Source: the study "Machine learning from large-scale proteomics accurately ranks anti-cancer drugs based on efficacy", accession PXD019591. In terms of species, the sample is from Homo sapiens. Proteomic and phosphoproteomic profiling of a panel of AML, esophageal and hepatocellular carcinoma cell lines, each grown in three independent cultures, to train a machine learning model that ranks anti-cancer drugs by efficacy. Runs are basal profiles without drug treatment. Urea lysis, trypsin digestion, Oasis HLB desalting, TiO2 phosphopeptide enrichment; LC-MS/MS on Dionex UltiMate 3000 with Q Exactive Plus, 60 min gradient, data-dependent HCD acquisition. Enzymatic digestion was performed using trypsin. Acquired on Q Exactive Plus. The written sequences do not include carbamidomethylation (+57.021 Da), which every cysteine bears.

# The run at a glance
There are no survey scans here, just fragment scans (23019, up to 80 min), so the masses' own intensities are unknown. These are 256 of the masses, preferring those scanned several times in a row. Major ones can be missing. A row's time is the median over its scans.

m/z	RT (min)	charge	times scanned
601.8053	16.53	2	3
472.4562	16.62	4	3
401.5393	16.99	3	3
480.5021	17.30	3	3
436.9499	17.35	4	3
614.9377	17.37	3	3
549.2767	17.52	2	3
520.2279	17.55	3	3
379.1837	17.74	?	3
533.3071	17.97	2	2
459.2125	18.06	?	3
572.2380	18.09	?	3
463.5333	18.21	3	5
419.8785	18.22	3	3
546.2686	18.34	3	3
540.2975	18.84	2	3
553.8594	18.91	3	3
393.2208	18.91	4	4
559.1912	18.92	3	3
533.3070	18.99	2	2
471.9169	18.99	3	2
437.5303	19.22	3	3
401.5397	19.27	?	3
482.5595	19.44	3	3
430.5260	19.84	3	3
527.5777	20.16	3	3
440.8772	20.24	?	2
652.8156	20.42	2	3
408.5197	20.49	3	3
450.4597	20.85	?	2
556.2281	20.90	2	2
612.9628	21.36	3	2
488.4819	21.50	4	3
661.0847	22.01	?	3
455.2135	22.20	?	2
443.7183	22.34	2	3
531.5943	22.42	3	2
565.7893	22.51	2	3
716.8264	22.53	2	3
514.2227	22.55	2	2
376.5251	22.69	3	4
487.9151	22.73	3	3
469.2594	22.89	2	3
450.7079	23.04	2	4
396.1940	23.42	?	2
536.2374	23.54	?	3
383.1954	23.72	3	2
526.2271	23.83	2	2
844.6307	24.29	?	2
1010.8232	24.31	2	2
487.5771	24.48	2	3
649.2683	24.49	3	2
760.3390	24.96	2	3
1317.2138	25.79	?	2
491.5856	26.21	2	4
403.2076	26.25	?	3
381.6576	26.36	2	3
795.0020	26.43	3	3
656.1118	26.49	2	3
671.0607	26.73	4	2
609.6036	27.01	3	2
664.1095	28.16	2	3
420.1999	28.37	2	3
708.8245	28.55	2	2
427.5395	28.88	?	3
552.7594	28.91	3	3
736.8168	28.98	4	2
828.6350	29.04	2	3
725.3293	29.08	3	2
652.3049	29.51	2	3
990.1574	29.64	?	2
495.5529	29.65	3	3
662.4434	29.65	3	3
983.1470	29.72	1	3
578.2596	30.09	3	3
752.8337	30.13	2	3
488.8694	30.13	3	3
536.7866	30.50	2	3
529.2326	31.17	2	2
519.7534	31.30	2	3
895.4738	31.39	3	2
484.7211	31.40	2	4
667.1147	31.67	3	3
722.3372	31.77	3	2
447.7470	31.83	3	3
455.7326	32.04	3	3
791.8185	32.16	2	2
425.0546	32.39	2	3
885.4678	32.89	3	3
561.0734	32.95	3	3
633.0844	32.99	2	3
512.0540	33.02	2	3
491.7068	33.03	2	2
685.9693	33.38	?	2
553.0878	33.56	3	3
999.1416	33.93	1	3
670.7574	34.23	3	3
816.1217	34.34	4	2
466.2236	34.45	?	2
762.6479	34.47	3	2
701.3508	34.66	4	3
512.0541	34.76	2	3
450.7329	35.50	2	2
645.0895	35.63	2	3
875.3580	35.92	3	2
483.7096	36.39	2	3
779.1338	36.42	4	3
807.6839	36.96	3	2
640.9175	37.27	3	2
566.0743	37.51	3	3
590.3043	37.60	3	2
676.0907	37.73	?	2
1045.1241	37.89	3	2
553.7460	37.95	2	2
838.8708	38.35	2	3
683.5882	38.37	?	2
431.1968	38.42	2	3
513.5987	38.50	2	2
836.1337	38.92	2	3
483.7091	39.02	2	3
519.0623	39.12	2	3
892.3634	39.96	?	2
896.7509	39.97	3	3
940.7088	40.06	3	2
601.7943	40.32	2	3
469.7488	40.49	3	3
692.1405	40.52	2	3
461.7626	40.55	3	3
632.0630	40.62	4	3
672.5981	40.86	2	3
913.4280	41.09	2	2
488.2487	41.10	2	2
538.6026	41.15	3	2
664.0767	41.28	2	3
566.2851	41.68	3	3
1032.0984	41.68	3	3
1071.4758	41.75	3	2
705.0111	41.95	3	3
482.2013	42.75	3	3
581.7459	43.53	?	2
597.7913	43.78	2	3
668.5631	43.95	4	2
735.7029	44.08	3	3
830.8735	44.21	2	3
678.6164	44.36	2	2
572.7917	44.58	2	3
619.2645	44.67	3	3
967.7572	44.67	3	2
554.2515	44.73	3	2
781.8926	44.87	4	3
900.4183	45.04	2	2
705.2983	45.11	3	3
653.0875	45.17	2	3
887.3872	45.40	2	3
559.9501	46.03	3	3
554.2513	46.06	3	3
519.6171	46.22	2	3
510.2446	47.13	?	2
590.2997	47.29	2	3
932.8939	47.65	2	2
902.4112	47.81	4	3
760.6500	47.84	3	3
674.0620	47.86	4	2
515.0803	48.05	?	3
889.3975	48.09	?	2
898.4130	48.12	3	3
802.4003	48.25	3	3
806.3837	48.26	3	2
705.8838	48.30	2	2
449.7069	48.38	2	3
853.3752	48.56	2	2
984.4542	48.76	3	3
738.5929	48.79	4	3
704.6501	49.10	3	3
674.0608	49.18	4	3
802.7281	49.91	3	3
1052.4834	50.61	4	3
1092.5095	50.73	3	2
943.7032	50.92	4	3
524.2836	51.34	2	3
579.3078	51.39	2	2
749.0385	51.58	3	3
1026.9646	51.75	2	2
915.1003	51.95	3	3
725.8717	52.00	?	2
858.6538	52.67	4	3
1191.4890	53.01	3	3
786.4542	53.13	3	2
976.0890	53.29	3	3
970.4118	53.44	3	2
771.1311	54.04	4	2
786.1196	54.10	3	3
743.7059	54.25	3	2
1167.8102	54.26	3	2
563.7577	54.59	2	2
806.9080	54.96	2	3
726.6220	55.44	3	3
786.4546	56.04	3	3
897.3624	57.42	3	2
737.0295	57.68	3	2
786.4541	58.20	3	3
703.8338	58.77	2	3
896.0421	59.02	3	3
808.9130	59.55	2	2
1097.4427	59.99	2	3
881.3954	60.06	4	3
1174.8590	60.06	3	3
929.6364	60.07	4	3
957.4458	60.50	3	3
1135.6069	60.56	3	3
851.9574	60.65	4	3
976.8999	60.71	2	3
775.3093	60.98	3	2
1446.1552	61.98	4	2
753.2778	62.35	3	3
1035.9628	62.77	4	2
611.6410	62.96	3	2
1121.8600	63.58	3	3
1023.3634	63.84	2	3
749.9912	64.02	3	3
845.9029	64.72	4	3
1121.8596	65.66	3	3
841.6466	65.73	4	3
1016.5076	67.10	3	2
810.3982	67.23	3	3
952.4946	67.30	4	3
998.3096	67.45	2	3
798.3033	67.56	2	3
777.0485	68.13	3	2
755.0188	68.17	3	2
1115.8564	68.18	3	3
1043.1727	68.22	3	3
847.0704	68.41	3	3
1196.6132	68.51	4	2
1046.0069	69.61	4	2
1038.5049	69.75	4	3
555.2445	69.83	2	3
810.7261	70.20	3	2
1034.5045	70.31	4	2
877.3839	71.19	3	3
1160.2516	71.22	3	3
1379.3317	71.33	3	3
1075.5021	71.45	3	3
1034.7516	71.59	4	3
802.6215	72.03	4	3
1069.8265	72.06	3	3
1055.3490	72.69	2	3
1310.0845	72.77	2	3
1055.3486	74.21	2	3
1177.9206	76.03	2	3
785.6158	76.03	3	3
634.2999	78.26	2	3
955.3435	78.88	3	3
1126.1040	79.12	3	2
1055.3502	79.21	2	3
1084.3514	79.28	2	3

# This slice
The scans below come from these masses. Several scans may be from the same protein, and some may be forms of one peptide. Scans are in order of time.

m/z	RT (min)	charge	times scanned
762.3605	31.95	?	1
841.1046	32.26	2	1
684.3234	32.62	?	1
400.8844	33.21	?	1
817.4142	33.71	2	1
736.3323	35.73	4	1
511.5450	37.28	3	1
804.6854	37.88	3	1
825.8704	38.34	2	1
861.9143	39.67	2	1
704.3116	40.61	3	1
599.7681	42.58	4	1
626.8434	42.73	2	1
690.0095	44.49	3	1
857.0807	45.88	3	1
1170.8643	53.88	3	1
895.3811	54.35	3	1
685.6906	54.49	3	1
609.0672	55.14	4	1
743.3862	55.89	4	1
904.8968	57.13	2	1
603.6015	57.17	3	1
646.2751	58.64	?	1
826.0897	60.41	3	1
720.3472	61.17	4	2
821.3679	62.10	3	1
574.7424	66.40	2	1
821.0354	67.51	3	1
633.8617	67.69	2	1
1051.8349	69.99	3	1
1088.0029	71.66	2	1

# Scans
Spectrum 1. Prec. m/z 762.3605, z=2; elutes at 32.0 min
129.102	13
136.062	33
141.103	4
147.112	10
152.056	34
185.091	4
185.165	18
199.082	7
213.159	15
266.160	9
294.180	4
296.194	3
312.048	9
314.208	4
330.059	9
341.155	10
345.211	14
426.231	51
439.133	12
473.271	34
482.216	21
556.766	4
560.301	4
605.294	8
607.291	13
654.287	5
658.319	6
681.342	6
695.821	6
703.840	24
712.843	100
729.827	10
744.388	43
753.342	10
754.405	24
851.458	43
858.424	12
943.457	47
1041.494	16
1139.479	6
Potential peptides:
1. VLTANS(+79.97)NPSSPSAAK (99%)
Protein: MRG/MORF4L-binding protein (MRGBP, Q9NV56)
Fragment annotation:
ion	m/z
y1	147.112
y5	473.271
y6	560.301
y8	744.388
y9	858.424
y11	1139.479
b2	213.159
b3	314.208
y1-H2O	129.102
y11-H3PO4	1041.494
y12-H3PO4^2	556.766
y13-H3PO4^2	607.291
b3-H2O	296.194
a2	185.165
p-H2O^2	753.342

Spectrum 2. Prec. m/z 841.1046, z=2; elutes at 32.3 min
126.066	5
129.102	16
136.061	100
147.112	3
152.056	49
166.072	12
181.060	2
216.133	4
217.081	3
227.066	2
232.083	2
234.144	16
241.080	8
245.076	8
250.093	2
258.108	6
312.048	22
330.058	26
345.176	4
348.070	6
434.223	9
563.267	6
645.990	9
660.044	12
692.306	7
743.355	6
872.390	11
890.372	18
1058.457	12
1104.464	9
Potential peptides: no confident match

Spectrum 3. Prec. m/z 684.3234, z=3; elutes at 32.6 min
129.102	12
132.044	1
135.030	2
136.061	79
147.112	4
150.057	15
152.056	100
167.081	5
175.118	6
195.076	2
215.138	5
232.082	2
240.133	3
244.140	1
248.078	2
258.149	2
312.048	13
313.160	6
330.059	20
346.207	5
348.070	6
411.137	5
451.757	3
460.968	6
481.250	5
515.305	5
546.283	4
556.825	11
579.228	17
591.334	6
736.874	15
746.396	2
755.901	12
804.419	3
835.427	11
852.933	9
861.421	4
Potential peptides:
1. SRS(+79.97)PAPPADKEAFAAEAQK (95%)
Protein: Nuclear receptor corepressor 2 (NCOR2, Q9Y618)
Fragment annotation:
ion	m/z
y1	147.112
y3	346.207
y5	546.283
y8	835.427
y14^2	736.874
b2	244.140
b3	411.137
b5	579.228
y1-H2O	129.102
b3-H3PO4	313.160
b5-H3PO4	481.250
b8-H3PO4	746.396
b9-H3PO4	861.421

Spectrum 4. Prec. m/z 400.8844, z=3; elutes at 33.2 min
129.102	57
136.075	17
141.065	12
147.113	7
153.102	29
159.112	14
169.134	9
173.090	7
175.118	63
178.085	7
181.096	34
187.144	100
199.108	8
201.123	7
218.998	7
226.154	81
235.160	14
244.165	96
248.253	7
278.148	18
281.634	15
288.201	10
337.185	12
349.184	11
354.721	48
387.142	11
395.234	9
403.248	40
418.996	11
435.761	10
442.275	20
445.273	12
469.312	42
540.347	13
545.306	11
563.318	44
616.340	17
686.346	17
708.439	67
Potential peptides:
1. T(+79.97)ITPPAAPKPK (60%)
2. TIT(+79.97)PPAAPKPK (40%)
The peaks do not settle the modification site.
Protein: PHD finger protein 21A (PHF21A, Q96BD5)
Fragment annotation (best match):
ion	m/z
y1	147.113
y2	244.165
y4	469.312
y4^2	235.160
y5	540.347
y7	708.439
y7^2	354.721
y8^2	403.248
y1-H2O	129.102
y2-H2O	226.154
b4-H3PO4	395.234
b6-H3PO4	563.318
internal PPAA	337.185

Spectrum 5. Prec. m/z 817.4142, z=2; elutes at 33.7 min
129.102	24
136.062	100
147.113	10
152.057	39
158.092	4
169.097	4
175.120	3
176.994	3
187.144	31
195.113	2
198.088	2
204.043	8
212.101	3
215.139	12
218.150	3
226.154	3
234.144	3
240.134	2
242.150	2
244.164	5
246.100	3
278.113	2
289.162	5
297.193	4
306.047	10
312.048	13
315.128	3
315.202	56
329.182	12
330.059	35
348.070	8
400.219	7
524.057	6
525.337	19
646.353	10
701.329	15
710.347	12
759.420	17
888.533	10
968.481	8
Potential peptides:
1. TLNAETPKSS(+79.97)PLPAK (55%)
2. TLNAET(+79.97)PKSSPLPAK (25%)
3. TLNAETPKS(+79.97)SPLPAK (15%)
The peaks do not settle the modification site.
Protein: 7SK snRNA methylphosphate capping enzyme (MEPCE, Q7L2J0)
Fragment annotation (best match):
ion	m/z
y1	147.113
y2	218.150
y3	315.202
y5	525.337
y13^2	710.347
b2	215.139
b3	329.182
b4	400.219
y1-H2O	129.102
y3-H2O	297.193
a2	187.144
internal NAE	315.128

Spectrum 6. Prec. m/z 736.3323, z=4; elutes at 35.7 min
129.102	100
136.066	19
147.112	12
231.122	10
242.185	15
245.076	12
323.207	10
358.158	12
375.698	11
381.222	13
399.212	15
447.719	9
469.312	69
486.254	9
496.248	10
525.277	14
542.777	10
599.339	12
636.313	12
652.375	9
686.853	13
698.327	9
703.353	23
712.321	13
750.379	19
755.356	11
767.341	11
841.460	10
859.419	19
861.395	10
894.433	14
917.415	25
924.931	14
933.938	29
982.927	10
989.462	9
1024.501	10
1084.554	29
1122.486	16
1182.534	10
Potential peptides:
1. KHTEDTISVASSLHSS(+79.97)PPAS(+79.97)PQGSPHK (40%)
2. KHTEDTISVAS(+79.97)SLHSSPPAS(+79.97)PQGSPHK (15%)
3. KHTEDTISVASS(+79.97)LHSSPPAS(+79.97)PQGSPHK (10%)
4. KHTEDTIS(+79.97)VASSLHSSPPAS(+79.97)PQGSPHK (10%)
5. anything else (25%)
The peaks do not settle the modification site.
Protein: Rap guanine nucleotide exchange factor 6 (RAPGEF6, Q8TEU7), if the peptide is right
Fragment annotation (best match):
ion	m/z
y1	147.112
y3	381.222
y5	525.277
y7	750.379
y7^2	375.698
y11	1182.534
b4	496.248
b6	712.321
y1-H2O	129.102
y6-NH3	636.313
y11-H3PO4	1084.554
y11-H3PO4^2	542.777
y18-H3PO4^2	917.415
b8-H2O	894.433
b8-H2O^2	447.719

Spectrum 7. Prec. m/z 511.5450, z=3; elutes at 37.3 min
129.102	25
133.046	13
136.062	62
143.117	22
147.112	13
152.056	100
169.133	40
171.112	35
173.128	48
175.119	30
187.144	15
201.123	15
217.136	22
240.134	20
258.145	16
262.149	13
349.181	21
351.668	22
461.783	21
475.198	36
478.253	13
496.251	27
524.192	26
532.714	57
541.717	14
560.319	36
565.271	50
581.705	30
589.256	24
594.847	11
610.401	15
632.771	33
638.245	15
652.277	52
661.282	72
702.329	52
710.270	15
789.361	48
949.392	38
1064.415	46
Potential peptides:
1. LGSLDCSHS(+79.97)FSSR (99%)
Protein: Trinucleotide repeat-containing gene 6A protein (TNRC6A, Q8NDV7)
Fragment annotation:
ion	m/z
y1	175.119
y2	262.149
y3	349.181
y4	496.251
y8^2	524.192
y9^2	581.705
y10^2	638.245
y12^2	710.270
b2	171.112
b3	258.145
y5-H3PO4	565.271
y6-H3PO4	702.329
y6-H3PO4^2	351.668
y7-H3PO4	789.361
y8-H3PO4	949.392
y8-H3PO4^2	475.198
y9-H3PO4	1064.415
y9-H3PO4^2	532.714
y10-H3PO4^2	589.256
y11-H3PO4^2	632.771
y12-H3PO4^2	661.282
b3-H2O	240.134
a2	143.117
internal SL-CO	173.128
internal SL	201.123

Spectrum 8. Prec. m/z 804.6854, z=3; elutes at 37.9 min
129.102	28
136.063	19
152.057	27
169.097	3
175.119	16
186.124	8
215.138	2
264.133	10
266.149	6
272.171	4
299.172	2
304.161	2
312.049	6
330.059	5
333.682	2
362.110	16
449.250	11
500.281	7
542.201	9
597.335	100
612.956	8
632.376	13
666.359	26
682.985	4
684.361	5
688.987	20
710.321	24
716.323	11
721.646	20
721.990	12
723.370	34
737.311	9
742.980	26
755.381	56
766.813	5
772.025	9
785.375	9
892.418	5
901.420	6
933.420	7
Potential peptides:
1. GKPPS(+79.97)PTPWSGSNM(+15.99)KS(+79.97)PPVER (70%)
2. GKPPS(+79.97)PTPWSGS(+79.97)NM(+15.99)KSPPVER (5%)
3. GKPPS(+79.97)PTPWS(+79.97)GSNM(+15.99)KSPPVER (5%)
4. anything else (20%)
The peaks do not settle the modification site.
Protein: Centrosomal protein CCDC61 (CCDC61, Q9Y6R9)
Fragment annotation (best match):
ion	m/z
y1	175.119
y2	304.161
y4	500.281
y5	597.335
y5^2	299.172
y16^2	933.420
y19^3	742.980
b2	186.124
y6-H3PO4	666.359
y6-H3PO4^2	333.682
y14-H3PO4^2	785.375
y16-CH4SO^2	901.420
b2-NH3	169.097
b3-NH3	266.149
b5-H3PO4	449.250
p-H3PO4^3	772.025
internal PPS(+79.97)	362.110

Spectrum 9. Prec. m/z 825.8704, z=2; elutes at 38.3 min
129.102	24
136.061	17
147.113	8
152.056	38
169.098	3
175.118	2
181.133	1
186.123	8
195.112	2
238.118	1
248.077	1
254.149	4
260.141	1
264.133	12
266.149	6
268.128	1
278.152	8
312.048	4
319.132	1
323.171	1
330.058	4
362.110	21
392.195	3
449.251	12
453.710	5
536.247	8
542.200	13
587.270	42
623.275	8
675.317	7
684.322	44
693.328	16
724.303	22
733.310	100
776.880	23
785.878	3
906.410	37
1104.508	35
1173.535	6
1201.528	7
Potential peptides:
1. GKPPS(+79.97)PTPWSGSNMK (99%)
Protein: Centrosomal protein CCDC61 (CCDC61, Q9Y6R9)
Fragment annotation:
ion	m/z
y1	147.113
y2	278.152
y3	392.195
y5	536.247
y6	623.275
y8	906.410
y8^2	453.710
y10	1104.508
y13^2	733.310
b2	186.123
y1-H2O	129.102
y2-H2O	260.141
y11-H3PO4	1173.535
y11-H3PO4^2	587.270
y13-H3PO4^2	684.322
y13-H2O^2	724.303
b2-NH3	169.098
b3-NH3	266.149
b5-H3PO4	449.251
p-H3PO4^2	776.880
internal PP	195.112
internal PPS(+79.97)	362.110

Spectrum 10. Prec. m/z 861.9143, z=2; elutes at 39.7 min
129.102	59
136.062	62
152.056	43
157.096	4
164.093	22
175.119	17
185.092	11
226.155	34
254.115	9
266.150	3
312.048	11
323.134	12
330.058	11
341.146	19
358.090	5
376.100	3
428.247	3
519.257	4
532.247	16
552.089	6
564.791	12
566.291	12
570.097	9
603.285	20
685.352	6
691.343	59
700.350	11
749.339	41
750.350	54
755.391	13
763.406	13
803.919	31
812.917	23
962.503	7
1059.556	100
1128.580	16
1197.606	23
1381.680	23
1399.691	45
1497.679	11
Potential peptides:
1. PKPSSS(+79.97)PVIFAGGQDR (98%)
Protein: Poly(rC)-binding protein 2 (PCBP2, Q15366)
Fragment annotation:
ion	m/z
y1	175.119
y5	532.247
y6	603.285
y7	750.350
y9	962.503
y10	1059.556
y14	1497.679
y14^2	749.339
b2	226.155
y11-H3PO4	1128.580
y11-H3PO4^2	564.791
y14-H3PO4	1399.691
y14-H3PO4^2	700.350
b6-H3PO4	566.291
p-H3PO4^2	812.917
internal PS-CO	157.096
internal PS	185.092

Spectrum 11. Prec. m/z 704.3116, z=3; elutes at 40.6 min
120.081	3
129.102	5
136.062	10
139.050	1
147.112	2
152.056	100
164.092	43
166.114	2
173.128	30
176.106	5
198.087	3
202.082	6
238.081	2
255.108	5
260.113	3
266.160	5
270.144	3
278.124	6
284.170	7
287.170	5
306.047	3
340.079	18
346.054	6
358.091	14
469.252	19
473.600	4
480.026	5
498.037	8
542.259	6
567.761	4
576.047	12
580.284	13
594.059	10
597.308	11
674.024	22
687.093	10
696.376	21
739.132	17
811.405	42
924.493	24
Potential peptides:
1. SLS(+79.97)QGSTNSNMLDVQGGAHK (35%)
2. S(+79.97)LSQGSTNSNMLDVQGGAHK (25%)
3. SLSQGS(+79.97)TNSNMLDVQGGAHK (15%)
4. SLSQGSTNS(+79.97)NMLDVQGGAHK (10%)
5. anything else (15%)
The peaks do not settle the modification site.
Protein: Rap guanine nucleotide exchange factor 6 (RAPGEF6, Q8TEU7)
Fragment annotation (best match):
ion	m/z
y1	147.112
y2	284.170
y5	469.252
y6	597.308
y7	696.376
y8	811.405
y9	924.493
y1-H2O	129.102
y2-H2O	266.160
y6-NH3	580.284
b3-H3PO4	270.144
b6-H3PO4	542.259
a2	173.128

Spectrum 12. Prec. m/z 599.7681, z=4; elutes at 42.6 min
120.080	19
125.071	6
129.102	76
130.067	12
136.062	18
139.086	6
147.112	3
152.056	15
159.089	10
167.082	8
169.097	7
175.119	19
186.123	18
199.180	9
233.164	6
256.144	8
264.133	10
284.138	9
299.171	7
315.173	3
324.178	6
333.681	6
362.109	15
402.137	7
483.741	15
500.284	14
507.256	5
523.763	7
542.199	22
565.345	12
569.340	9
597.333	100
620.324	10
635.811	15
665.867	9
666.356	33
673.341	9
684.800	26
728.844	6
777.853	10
Potential peptides:
1. GKPPS(+79.97)PTPWSGSNMKS(+79.97)PPVER (50%)
2. GKPPSPT(+79.97)PWSGSNMKS(+79.97)PPVER (35%)
The peaks do not settle the modification site.
Protein: Centrosomal protein CCDC61 (CCDC61, Q9Y6R9)
Fragment annotation (best match):
ion	m/z
y1	175.119
y4	500.284
y5	597.333
y5^2	299.171
y12^2	684.800
b2	186.123
y6-H3PO4	666.356
y6-H3PO4^2	333.681
y12-H3PO4^2	635.811
b2-NH3	169.097
b7-H3PO4^2	324.178
internal PW-CO	256.144
internal PW	284.138
internal PPS(+79.97)	362.109
immonium W	159.089

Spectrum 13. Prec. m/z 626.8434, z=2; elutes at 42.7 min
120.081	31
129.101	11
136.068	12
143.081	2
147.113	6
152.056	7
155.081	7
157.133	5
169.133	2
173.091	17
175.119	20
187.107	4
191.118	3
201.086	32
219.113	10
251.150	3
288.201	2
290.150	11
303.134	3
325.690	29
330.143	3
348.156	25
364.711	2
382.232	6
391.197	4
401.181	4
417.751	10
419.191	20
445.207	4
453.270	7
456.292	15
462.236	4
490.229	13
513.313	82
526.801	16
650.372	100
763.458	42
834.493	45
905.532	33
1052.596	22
Potential peptides:
1. AEFAALHGPALR (99%)
Protein: Tubulin--tyrosine ligase-like protein 12 (TTLL12, Q14166)
Fragment annotation:
ion	m/z
y1	175.119
y2	288.201
y4	456.292
y5	513.313
y6	650.372
y6^2	325.690
y7	763.458
y7^2	382.232
y8	834.493
y8^2	417.751
y9	905.532
y9^2	453.270
y10	1052.596
y10^2	526.801
b2	201.086
b3	348.156
b4	419.191
b5	490.229
b3-H2O	330.143
b4-H2O	401.181
a2	173.091
a4	391.197
a5	462.236
internal AA	143.081
internal GP	155.081
internal FA-CO	191.118
internal FA	219.113
internal LH	251.150
internal FAA	290.150
immonium F	120.081

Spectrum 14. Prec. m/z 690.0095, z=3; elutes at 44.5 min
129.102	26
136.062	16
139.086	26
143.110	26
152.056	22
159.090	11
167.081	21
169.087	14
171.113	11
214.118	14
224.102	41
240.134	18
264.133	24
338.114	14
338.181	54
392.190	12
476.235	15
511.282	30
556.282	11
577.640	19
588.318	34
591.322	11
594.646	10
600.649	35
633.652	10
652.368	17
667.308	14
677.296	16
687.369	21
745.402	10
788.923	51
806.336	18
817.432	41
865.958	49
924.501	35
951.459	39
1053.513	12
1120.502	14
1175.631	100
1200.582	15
Potential peptides:
1. AVS(+79.97)PGSWKPGPPGSPRPWK (99%)
Protein: Chromosome alignment-maintaining phosphoprotein 1 (CHAMP1, Q96JM3)
Fragment annotation:
ion	m/z
y8	924.501
y9^2	511.282
y11	1175.631
y11^2	588.318
y12^2	652.368
y13^2	745.402
y14^2	788.923
y15^2	817.432
y16^2	865.958
y16^3	577.640
b2	171.113
b3	338.114
y1-H2O	129.102
b3-H3PO4	240.134
immonium W	159.090

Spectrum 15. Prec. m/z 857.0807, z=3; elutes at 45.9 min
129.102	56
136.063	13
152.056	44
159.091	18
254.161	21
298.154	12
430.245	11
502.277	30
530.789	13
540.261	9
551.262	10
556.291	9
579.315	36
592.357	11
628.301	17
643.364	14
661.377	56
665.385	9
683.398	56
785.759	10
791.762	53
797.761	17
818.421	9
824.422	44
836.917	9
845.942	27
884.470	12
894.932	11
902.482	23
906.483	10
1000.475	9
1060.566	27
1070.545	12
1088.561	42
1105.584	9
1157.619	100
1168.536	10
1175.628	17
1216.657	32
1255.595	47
Potential peptides:
1. RPAPAVS(+79.97)PGSWKPGPPGS(+79.97)PRPWK (95%)
Protein: Chromosome alignment-maintaining phosphoprotein 1 (CHAMP1, Q96JM3)
Fragment annotation:
ion	m/z
y3	430.245
y5	683.398
y9^2	551.262
y11	1255.595
y11^2	628.301
b2	254.161
b6	592.357
y1-H2O	129.102
y8-H3PO4	906.483
y9-H3PO4^2	502.277
y10-H3PO4	1060.566
y10-H3PO4^2	530.789
y11-H3PO4	1157.619
y11-H3PO4^2	579.315
y12-H3PO4^2	643.364
b7-H3PO4	661.377
b10-H3PO4	902.482
b11-H3PO4	1088.561
b11-H2O	1168.536
b12-H3PO4	1216.657
b18-H3PO4^2	894.932
p-H3PO4^3	824.422
internal PGSWK	556.291
immonium W	159.091

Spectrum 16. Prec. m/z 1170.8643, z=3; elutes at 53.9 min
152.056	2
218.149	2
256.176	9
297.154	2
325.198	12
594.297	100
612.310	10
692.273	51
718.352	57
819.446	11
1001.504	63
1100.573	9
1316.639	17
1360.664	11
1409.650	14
Potential peptides:
1. RVS(+79.97)GPDPKPGSNCS(+79.97)PAQSVLSEVPSVPTNGMAK (60%)
2. RVS(+79.97)GPDPKPGSNCSPAQS(+79.97)VLSEVPSVPTNGMAK (15%)
3. RVS(+79.97)GPDPKPGS(+79.97)NCSPAQSVLSEVPSVPTNGMAK (15%)
The peaks do not settle the modification site.
Protein: Ubiquitin-like modifier-activating enzyme 1 (UBA1, P22314)
Fragment annotation (best match):
ion	m/z
y2	218.149
y7	718.352
y10	1001.504
y11	1100.573
y13	1316.639
b2	256.176
b6	692.273
b3-H3PO4	325.198
b6-H3PO4	594.297
b8-H3PO4	819.446
internal PAQ	297.154

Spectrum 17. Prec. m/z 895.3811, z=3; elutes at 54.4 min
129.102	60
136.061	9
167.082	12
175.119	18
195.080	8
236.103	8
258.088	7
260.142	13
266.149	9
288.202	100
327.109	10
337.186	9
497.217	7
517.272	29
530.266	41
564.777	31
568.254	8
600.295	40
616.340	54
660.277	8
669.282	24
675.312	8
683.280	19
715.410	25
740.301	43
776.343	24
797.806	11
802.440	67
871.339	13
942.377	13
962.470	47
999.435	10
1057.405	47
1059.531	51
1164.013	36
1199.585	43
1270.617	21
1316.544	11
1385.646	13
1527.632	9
Potential peptides:
1. MKPPAACAGDMADAAS(+79.97)PCSVVNDLR (99%)
Protein: Thimet oligopeptidase (THOP1, P52888)
Fragment annotation:
ion	m/z
y1	175.119
y2	288.202
y4	517.272
y5	616.340
y6	715.410
y7	802.440
y8	962.470
y9	1059.531
y9^2	530.266
b2	260.142
b10	999.435
b13	1316.544
y10-H3PO4^2	564.777
y11-H3PO4	1199.585
y11-H3PO4^2	600.295
y12-H3PO4	1270.617
y13-H3PO4	1385.646
y23-H3PO4^2	1164.013
b16-H3PO4	1527.632
internal PC	258.088
internal PPA	266.149
internal PPAA	337.186
internal PPAAC	497.217
internal PPAACA	568.254

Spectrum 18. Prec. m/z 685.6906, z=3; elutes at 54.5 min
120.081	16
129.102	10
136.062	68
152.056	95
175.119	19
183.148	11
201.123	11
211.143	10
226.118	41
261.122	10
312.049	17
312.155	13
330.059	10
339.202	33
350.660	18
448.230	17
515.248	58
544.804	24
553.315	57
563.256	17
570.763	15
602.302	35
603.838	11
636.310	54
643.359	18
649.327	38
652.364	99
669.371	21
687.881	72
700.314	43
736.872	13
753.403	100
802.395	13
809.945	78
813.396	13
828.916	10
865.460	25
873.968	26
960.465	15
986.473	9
Potential peptides:
1. LPQLMAPTPPGLRNS(+79.97)LNR (90%)
Protein: Dedicator of cytokinesis protein 6 (DOCK6, Q96HP0)
Fragment annotation:
ion	m/z
y1	175.119
y10^2	602.302
y13^2	736.872
y14^2	802.395
b2	211.143
b3	339.202
y10-H3PO4^2	553.315
y11-H3PO4^2	603.838
y12-H3PO4^2	652.364
y13-H3PO4^2	687.881
y14-H3PO4^2	753.403
y15-H3PO4^2	809.945
y16-H3PO4^2	873.968
a2	183.148
internal PQ	226.118

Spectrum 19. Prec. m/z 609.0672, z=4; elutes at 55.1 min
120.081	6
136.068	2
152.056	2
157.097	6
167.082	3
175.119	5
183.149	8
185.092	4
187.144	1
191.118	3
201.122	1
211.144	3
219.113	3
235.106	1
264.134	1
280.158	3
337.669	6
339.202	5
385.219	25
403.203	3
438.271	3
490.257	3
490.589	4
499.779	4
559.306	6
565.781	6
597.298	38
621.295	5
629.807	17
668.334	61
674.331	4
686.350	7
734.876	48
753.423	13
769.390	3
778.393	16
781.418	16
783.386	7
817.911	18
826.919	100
Potential peptides:
1. RLDPDAIPSPIQVIEDDRNNR (99%)
Protein: Protein transport protein Sec24C (SEC24C, P53992)
Fragment annotation:
ion	m/z
y1	175.119
y3	403.203
y4	559.306
y4^2	280.158
y5	674.331
y5^2	337.669
y9^2	565.781
y10^2	629.807
y11^2	686.350
y12^2	734.876
y12^3	490.257
y13^2	778.393
y14^2	826.919
b3	385.219
b5	597.298
b6	668.334
b7	781.418
y10-NH3^2	621.295
y13-H2O^2	769.390
y14-H2O^2	817.911
a7	753.423
internal PS-CO	157.097
internal PS-H2O	167.082
internal IP-CO	183.149
internal PS	185.092
internal IP	211.144
internal PIQ	339.202
internal PIQV	438.271
y12^3 isotope	490.589

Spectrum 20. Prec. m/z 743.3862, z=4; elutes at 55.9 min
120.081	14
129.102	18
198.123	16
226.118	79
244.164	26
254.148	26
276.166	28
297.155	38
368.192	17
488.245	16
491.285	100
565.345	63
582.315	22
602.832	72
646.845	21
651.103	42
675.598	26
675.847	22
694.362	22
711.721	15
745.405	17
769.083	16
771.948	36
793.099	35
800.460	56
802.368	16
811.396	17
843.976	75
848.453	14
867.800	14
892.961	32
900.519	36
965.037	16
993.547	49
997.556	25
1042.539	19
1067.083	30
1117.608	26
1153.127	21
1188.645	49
Potential peptides:
1. ASLPQAATFGELSGPLKPGS(+79.97)PYRPPVPR (90%)
Protein: Genetic suppressor element 1 (GSE1, Q14687)
Fragment annotation:
ion	m/z
y5	565.345
y8^2	491.285
y16^2	892.961
y19^2	1042.539
y25^4	675.598
y11-H3PO4^2	602.832
y14-H3PO4^2	771.948
y15-H3PO4^2	800.460
y16-H3PO4^2	843.976
y17-H3PO4^2	900.519
y18-H3PO4^2	965.037
y19-H3PO4^2	993.547
y20-H3PO4^2	1067.083
y21-H3PO4^2	1117.608
y22-H3PO4^2	1153.127
y23-H3PO4^2	1188.645
b3-H2O	254.148
a3	244.164
internal PQ-CO	198.123
internal PQ	226.118
internal PQA	297.155
internal PQAA	368.192
immonium F	120.081
y25^4 isotope	675.847

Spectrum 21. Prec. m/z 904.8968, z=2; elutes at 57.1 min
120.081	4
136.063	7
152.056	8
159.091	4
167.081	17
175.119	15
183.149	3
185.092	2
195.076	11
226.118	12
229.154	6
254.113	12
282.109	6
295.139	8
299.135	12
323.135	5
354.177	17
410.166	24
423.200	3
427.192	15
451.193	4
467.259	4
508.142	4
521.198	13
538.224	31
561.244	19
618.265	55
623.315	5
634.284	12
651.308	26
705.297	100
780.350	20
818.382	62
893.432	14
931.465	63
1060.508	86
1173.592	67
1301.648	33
Potential peptides:
1. DS(+79.97)PQQLELLSGPCER (99%)
Protein: Interferon alpha/beta receptor 2 (IFNAR2, P48551)
Fragment annotation:
ion	m/z
y1	175.119
y4	561.244
y5	618.265
y6	705.297
y7	818.382
y8	931.465
y9	1060.508
y10	1173.592
y11	1301.648
b4	508.142
b3-H3PO4	282.109
b4-H3PO4	410.166
b5-H3PO4	538.224
b6-H3PO4	651.308
b7-H3PO4	780.350
b8-H3PO4	893.432
internal PQ	226.118
internal PQQ	354.177
internal PQQL	467.259

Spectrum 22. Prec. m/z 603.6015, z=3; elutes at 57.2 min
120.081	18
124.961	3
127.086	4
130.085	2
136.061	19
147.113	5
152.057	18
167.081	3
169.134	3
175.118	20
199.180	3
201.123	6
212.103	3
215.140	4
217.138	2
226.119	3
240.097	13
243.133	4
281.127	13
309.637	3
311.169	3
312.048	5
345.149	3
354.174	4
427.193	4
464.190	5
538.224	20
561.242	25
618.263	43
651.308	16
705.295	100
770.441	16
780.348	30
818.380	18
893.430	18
Same neutral mass as scan 21, at another charge and at about the same time. Shared peaks include that scan's y1, y4, y5, y6 and y7.
Potential peptides:
1. DS(+79.97)PQQLELLSGPCER (99%)
Protein: Interferon alpha/beta receptor 2 (IFNAR2, P48551)
Fragment annotation:
ion	m/z
y1	175.118
y3	464.190
y4	561.242
y4^2	281.127
y5	618.263
y5^2	309.637
y6	705.295
y7	818.380
b5-H3PO4	538.224
b6-H3PO4	651.308
b7-H3PO4	780.348
b8-H3PO4	893.430
internal LS	201.123
internal LE-CO	215.140
internal PQ	226.119
internal LE	243.133
internal PQQ	354.174

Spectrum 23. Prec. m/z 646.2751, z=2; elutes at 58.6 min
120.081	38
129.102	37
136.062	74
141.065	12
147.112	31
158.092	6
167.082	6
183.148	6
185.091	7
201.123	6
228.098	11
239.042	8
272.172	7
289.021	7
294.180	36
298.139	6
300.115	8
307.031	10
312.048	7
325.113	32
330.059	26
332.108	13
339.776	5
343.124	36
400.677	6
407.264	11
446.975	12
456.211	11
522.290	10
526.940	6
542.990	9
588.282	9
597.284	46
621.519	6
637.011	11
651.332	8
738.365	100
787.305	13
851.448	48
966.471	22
Potential peptides:
1. S(+79.97)ASDLSEDLFK (95%)
Protein: RNA polymerase-associated protein RTF1 homolog (RTF1, Q92541)
Fragment annotation:
ion	m/z
y1	147.112
y2	294.180
y3	407.264
y4	522.290
y5	651.332
y6	738.365
y7	851.448
y8	966.471
b2	239.042
y1-H2O	129.102
b2-H3PO4	141.065
b3-H3PO4	228.098
b4-H3PO4	343.124
b5-H3PO4	456.211
b8-H3PO4	787.305
p-H3PO4^2	597.284
internal LS	201.123
internal SED	332.108
immonium F	120.081

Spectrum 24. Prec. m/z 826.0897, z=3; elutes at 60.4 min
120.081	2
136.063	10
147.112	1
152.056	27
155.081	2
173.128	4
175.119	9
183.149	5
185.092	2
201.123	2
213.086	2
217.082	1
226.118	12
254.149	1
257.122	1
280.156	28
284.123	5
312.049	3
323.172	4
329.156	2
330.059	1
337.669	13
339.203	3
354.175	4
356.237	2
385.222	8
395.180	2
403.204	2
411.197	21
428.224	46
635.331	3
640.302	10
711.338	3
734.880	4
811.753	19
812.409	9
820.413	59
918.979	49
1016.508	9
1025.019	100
Potential peptides:
1. (+43.01)-RLDPDAIPSPIQVIEDDRNNR (40%)
2. anything else (60%)
Protein: Protein transport protein Sec24C (SEC24C, P53992), if the peptide is right
Fragment annotation:
ion	m/z
y1	175.119
y3	403.204
y4^2	280.156
y5^2	337.669
y6^2	395.180
y12^2	734.880
y16^2	918.979
y18^2	1025.019
b3	428.224
b5	640.302
b6	711.338
y5-NH3^2	329.156
y18-NH3^2	1016.508
b3-NH3	411.197
p-NH3^3	820.413
internal PS	185.092
internal DP	213.086
internal PDA	284.123
internal PIQ	339.203

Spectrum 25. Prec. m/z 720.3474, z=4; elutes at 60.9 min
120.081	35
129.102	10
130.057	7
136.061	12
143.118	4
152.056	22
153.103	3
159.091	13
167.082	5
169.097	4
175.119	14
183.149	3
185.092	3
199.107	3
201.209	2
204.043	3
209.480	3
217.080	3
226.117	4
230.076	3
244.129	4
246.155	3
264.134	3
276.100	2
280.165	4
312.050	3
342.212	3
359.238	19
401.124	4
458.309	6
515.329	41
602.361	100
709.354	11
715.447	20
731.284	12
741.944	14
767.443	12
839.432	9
Potential peptides:
1. DKDDQEWES(+79.97)PSPPKPTVFISGVIAR (40%)
2. DKDDQEWESPS(+79.97)PPKPTVFISGVIAR (40%)
3. DKDDQEWESPSPPKPT(+79.97)VFISGVIAR (10%)
The peaks do not settle the modification site.
Protein: Death-associated protein 1 (DAP, P51397)
Fragment annotation (best match):
ion	m/z
y1	175.119
y2	246.155
y3	359.238
y4	458.309
y5	515.329
y6	602.361
y7	715.447
b2	244.129
b6	731.284
y3-NH3	342.212
b2-H2O	226.117
internal PS-H2O	167.082
internal PS	185.092
internal PT	199.107
immonium F	120.081
immonium W	159.091

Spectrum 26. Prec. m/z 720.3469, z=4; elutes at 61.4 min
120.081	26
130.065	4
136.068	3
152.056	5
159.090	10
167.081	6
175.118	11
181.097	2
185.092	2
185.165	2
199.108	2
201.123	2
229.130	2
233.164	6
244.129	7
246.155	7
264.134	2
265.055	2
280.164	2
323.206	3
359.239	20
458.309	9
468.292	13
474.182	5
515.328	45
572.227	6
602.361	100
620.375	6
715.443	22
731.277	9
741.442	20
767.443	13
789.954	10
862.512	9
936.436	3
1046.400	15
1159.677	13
Potential peptides:
1. DKDDQEWESPS(+79.97)PPKPTVFISGVIAR (60%)
2. DKDDQEWES(+79.97)PSPPKPTVFISGVIAR (40%)
The peaks do not settle the modification site.
Protein: Death-associated protein 1 (DAP, P51397)
Fragment annotation (best match):
ion	m/z
y1	175.118
y2	246.155
y3	359.239
y4	458.309
y5	515.328
y6	602.361
y7	715.443
y8	862.512
y11	1159.677
y14^2	741.442
b2	244.129
b4	474.182
b6	731.277
b8	1046.400
y2-NH3	229.130
internal SP-H2O	167.081
internal PT-H2O	181.097
internal SP	185.092
internal PT	199.108
internal TV	201.123
internal PS(+79.97)	265.055
internal PPK	323.206
internal PPKPTV	620.375
immonium F	120.081
immonium W	159.090

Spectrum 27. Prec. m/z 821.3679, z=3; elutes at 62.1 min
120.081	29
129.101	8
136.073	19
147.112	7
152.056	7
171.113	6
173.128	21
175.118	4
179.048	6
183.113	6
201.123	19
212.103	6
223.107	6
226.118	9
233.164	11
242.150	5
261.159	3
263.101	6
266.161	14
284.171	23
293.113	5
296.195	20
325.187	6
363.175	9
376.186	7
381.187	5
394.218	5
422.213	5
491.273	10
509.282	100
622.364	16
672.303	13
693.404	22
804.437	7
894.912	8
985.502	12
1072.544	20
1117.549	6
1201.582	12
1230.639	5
Potential peptides:
1. LSIFDANES(+79.97)GFESYEALPQHK (98%)
Protein: DNA (cytosine-5)-methyltransferase 1 (DNMT1, P26358)
Fragment annotation:
ion	m/z
y1	147.112
y2	284.171
y4	509.282
y5	622.364
y6	693.404
y8	985.502
y9	1072.544
y10	1201.582
b2	201.123
y1-H2O	129.101
y2-H2O	266.161
y3-H2O	394.218
y4-H2O	491.273
y7-H2O	804.437
y16-H3PO4^2	894.912
b2-H2O	183.113
b3-H2O	296.195
a2	173.128
internal PQ	226.118
internal IF-CO	233.164
internal IF	261.159
internal FD	263.101
internal YE	293.113
internal PQH	363.175
internal IFD	376.186
immonium F	120.081
immonium Y	136.073

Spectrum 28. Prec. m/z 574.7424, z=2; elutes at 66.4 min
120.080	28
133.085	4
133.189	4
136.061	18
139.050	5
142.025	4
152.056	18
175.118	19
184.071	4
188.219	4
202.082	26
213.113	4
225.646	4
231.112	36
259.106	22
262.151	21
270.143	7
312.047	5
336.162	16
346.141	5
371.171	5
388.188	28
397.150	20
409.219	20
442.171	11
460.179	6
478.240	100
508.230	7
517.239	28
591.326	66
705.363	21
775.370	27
Potential peptides:
1. (-17.03)-QFSNIS(+79.97)FSR (99%)
Protein: Trinucleotide repeat-containing gene 6A protein (TNRC6A, Q8NDV7)
Fragment annotation:
ion	m/z
y1	175.118
y2	262.151
y3	409.219
b2	259.106
b3	346.141
b4	460.179
y4-H3PO4	478.240
y5-H3PO4	591.326
y6-H3PO4	705.363
b4-H2O	442.171
a2	231.112
internal SN-H2O	184.071
internal SN	202.082
immonium F	120.080

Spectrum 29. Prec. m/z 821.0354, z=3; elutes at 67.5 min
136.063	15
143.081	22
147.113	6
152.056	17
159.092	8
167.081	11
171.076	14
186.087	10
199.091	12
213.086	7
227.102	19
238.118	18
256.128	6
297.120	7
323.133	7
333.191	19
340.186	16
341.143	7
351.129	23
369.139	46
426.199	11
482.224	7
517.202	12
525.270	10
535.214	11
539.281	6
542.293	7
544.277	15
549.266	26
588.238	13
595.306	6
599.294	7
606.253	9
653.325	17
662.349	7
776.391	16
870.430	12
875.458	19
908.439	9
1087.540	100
Potential peptides:
1. (-17.03)-QSST(+79.97)PSAPELGQQPDVNISEWK (40%)
2. (-17.03)-QSS(+79.97)TPSAPELGQQPDVNISEWK (25%)
3. (-17.03)-QS(+79.97)STPSAPELGQQPDVNISEWK (20%)
4. anything else (15%)
The peaks do not settle the modification site.
Protein: Isoform 2 of Phosphorylase b kinase regulatory subunit beta (PHKB, Q93100-2) (or a close relative)
Fragment annotation (best match):
ion	m/z
y1	147.113
y2	333.191
y4	549.266
y5	662.349
y6	776.391
y7	875.458
y9	1087.540
y9^2	544.277
y15^2	870.430
y10-H2O^2	599.294
b4-H3PO4	369.139
a2	171.076
internal GQ	186.087
internal PD	213.086
internal PE	227.102
internal PSA-H2O	238.118
internal PSA	256.128
internal PEL	340.186
internal QPD	341.143
internal PDVN	426.199
internal PSAPE	482.224
internal PDVNI	539.281
internal PSAPEL	595.306
internal PELGQQ	653.325
immonium W	159.092

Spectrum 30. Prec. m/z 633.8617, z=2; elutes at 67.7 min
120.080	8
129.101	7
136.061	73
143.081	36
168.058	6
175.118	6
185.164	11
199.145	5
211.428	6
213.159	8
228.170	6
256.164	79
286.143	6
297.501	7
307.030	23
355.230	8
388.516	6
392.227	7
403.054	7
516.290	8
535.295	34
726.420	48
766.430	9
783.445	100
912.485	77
Potential peptides:
1. (+43.01)-VLVEGPLNNLR (90%)
Protein: Regulator of nonsense transcripts 1 (UPF1, Q92900)
Fragment annotation:
ion	m/z
y1	175.118
y4	516.290
y6	726.420
y7	783.445
y7^2	392.227
y8	912.485
b1	143.081
b2	256.164
b3	355.230
y7-NH3	766.430
a2	228.170
internal LV-CO	185.164
internal LV	213.159

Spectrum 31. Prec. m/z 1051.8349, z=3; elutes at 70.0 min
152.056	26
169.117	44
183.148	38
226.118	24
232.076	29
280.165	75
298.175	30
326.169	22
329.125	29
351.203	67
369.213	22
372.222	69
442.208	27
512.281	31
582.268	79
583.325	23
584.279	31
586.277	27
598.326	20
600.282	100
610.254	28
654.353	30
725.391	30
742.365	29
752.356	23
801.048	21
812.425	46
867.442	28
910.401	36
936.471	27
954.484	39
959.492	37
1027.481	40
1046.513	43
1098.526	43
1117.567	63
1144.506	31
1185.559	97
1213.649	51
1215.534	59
Potential peptides:
1. CAPLSAPTSAAASPLSAAAATAASFSAAAAS(+79.97)PQK (90%)
Protein: Akirin-2 (AKIRIN2, Q53H80)
Fragment annotation:
ion	m/z
y3	372.222
y5	610.254
y9	910.401
y11	1144.506
y12	1215.534
b2	232.076
b3	329.125
b4	442.208
b6	600.282
b11	1027.481
b12	1098.526
b13	1185.559
y5-H3PO4	512.281
y6-H3PO4	583.325
y7-H3PO4	654.353
y8-H3PO4	725.391
y9-H3PO4	812.425
y10-H3PO4	959.492
y11-H3PO4	1046.513
y12-H3PO4	1117.567
b6-H2O	582.268
internal PQ	226.118
internal PLS-H2O	280.165
internal PLS	298.175
internal APLS	369.213

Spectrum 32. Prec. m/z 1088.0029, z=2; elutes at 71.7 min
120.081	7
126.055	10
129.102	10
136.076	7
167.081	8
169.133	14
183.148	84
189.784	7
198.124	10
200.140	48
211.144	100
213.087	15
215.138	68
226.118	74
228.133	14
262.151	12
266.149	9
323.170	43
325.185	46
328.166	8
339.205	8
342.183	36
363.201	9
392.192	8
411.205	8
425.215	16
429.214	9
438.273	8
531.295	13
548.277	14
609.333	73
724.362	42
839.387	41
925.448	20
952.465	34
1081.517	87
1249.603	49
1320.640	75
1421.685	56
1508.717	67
Potential peptides:
1. NLPIMSTAS(+79.97)VEIDDALYSR (99%)
Protein: Ubiquitin-like modifier-activating enzyme 6 (UBA6, A0AVT1)
Fragment annotation:
ion	m/z
y2	262.151
y3	425.215
y5	609.333
y6	724.362
y7	839.387
y8	952.465
y9	1081.517
b2	228.133
b3	325.185
b4	438.273
y11-H3PO4	1249.603
y12-H3PO4	1320.640
y13-H3PO4	1421.685
y14-H3PO4	1508.717
y17-H3PO4^2	925.448
a2	200.140
internal LP-CO	183.148
internal LP	211.144
internal PIM	342.183
internal PIMS	429.214
immonium Y	136.076

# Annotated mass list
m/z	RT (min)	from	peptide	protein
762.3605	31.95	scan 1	VLTANS(+79.97)NPSSPSAAK	MRGBP
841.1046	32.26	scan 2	unknown	-
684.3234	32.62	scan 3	SRS(+79.97)PAPPADKEAFAAEAQK	NCOR2
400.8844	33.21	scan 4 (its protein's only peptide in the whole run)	T(+79.97)ITPPAAPKPK (site uncertain)	PHF21A (rests on one peptide)
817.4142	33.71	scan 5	TLNAETPKSS(+79.97)PLPAK (site uncertain)	MEPCE
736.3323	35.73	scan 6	KHTEDTISVASSLHSS(+79.97)PPAS(+79.97)PQGSPHK (only a guess)	RAPGEF6, if the peptide is right
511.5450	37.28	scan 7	LGSLDCSHS(+79.97)FSSR	TNRC6A
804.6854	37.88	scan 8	GKPPS(+79.97)PTPWSGSNM(+15.99)KS(+79.97)PPVER (site uncertain)	CCDC61
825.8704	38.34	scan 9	GKPPS(+79.97)PTPWSGSNMK	CCDC61
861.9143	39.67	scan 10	PKPSSS(+79.97)PVIFAGGQDR	PCBP2
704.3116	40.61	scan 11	SLS(+79.97)QGSTNSNMLDVQGGAHK (site uncertain)	RAPGEF6
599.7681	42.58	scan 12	GKPPS(+79.97)PTPWSGSNMKS(+79.97)PPVER (site uncertain)	CCDC61
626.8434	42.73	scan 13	AEFAALHGPALR	TTLL12
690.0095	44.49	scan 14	AVS(+79.97)PGSWKPGPPGSPRPWK	CHAMP1
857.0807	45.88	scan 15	RPAPAVS(+79.97)PGSWKPGPPGS(+79.97)PRPWK	CHAMP1
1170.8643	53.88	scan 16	RVS(+79.97)GPDPKPGSNCS(+79.97)PAQSVLSEVPSVPTNGMAK (site uncertain)	UBA1
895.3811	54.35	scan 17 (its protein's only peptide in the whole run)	MKPPAACAGDMADAAS(+79.97)PCSVVNDLR	THOP1 (rests on one peptide)
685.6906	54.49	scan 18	LPQLMAPTPPGLRNS(+79.97)LNR	DOCK6
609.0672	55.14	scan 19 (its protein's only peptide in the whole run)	RLDPDAIPSPIQVIEDDRNNR	SEC24C (rests on one peptide)
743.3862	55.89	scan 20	ASLPQAATFGELSGPLKPGS(+79.97)PYRPPVPR	GSE1
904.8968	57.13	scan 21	DS(+79.97)PQQLELLSGPCER	IFNAR2
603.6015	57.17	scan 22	DS(+79.97)PQQLELLSGPCER	IFNAR2
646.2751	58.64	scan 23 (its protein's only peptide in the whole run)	S(+79.97)ASDLSEDLFK	RTF1 (rests on one peptide)
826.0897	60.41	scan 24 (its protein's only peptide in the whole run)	(+43.01)-RLDPDAIPSPIQVIEDDRNNR (only a guess)	SEC24C, if the peptide is right (rests on one peptide)
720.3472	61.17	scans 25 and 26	DKDDQEWESPS(+79.97)PPKPTVFISGVIAR (site uncertain)	DAP
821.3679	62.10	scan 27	LSIFDANES(+79.97)GFESYEALPQHK	DNMT1
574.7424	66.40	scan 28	(-17.03)-QFSNIS(+79.97)FSR	TNRC6A
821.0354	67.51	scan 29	(-17.03)-QSST(+79.97)PSAPELGQQPDVNISEWK (site uncertain)	PHKB (or a close relative)
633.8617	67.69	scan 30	(+43.01)-VLVEGPLNNLR	UPF1
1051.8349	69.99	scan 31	CAPLSAPTSAAASPLSAAAATAASFSAAAAS(+79.97)PQK	AKIRIN2
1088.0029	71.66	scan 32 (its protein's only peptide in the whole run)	NLPIMSTAS(+79.97)VEIDDALYSR	UBA6 (rests on one peptide)

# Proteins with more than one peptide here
- Scans 7 and 28: 2 peptides of Trinucleotide repeat-containing gene 6A protein (TNRC6A, Q8NDV7). These scans cover residues 1207-1215 and 1882-1894 of its 1962 residues.
- Scans 8, 9 and 12: 2 peptides of Centrosomal protein CCDC61 (CCDC61, Q9Y6R9). These scans cover residues 443-463 of its 512 residues.
- Scans 14 and 15: 2 peptides of Chromosome alignment-maintaining phosphoprotein 1 (CHAMP1, Q96JM3). These scans cover residues 302-324 of its 812 residues.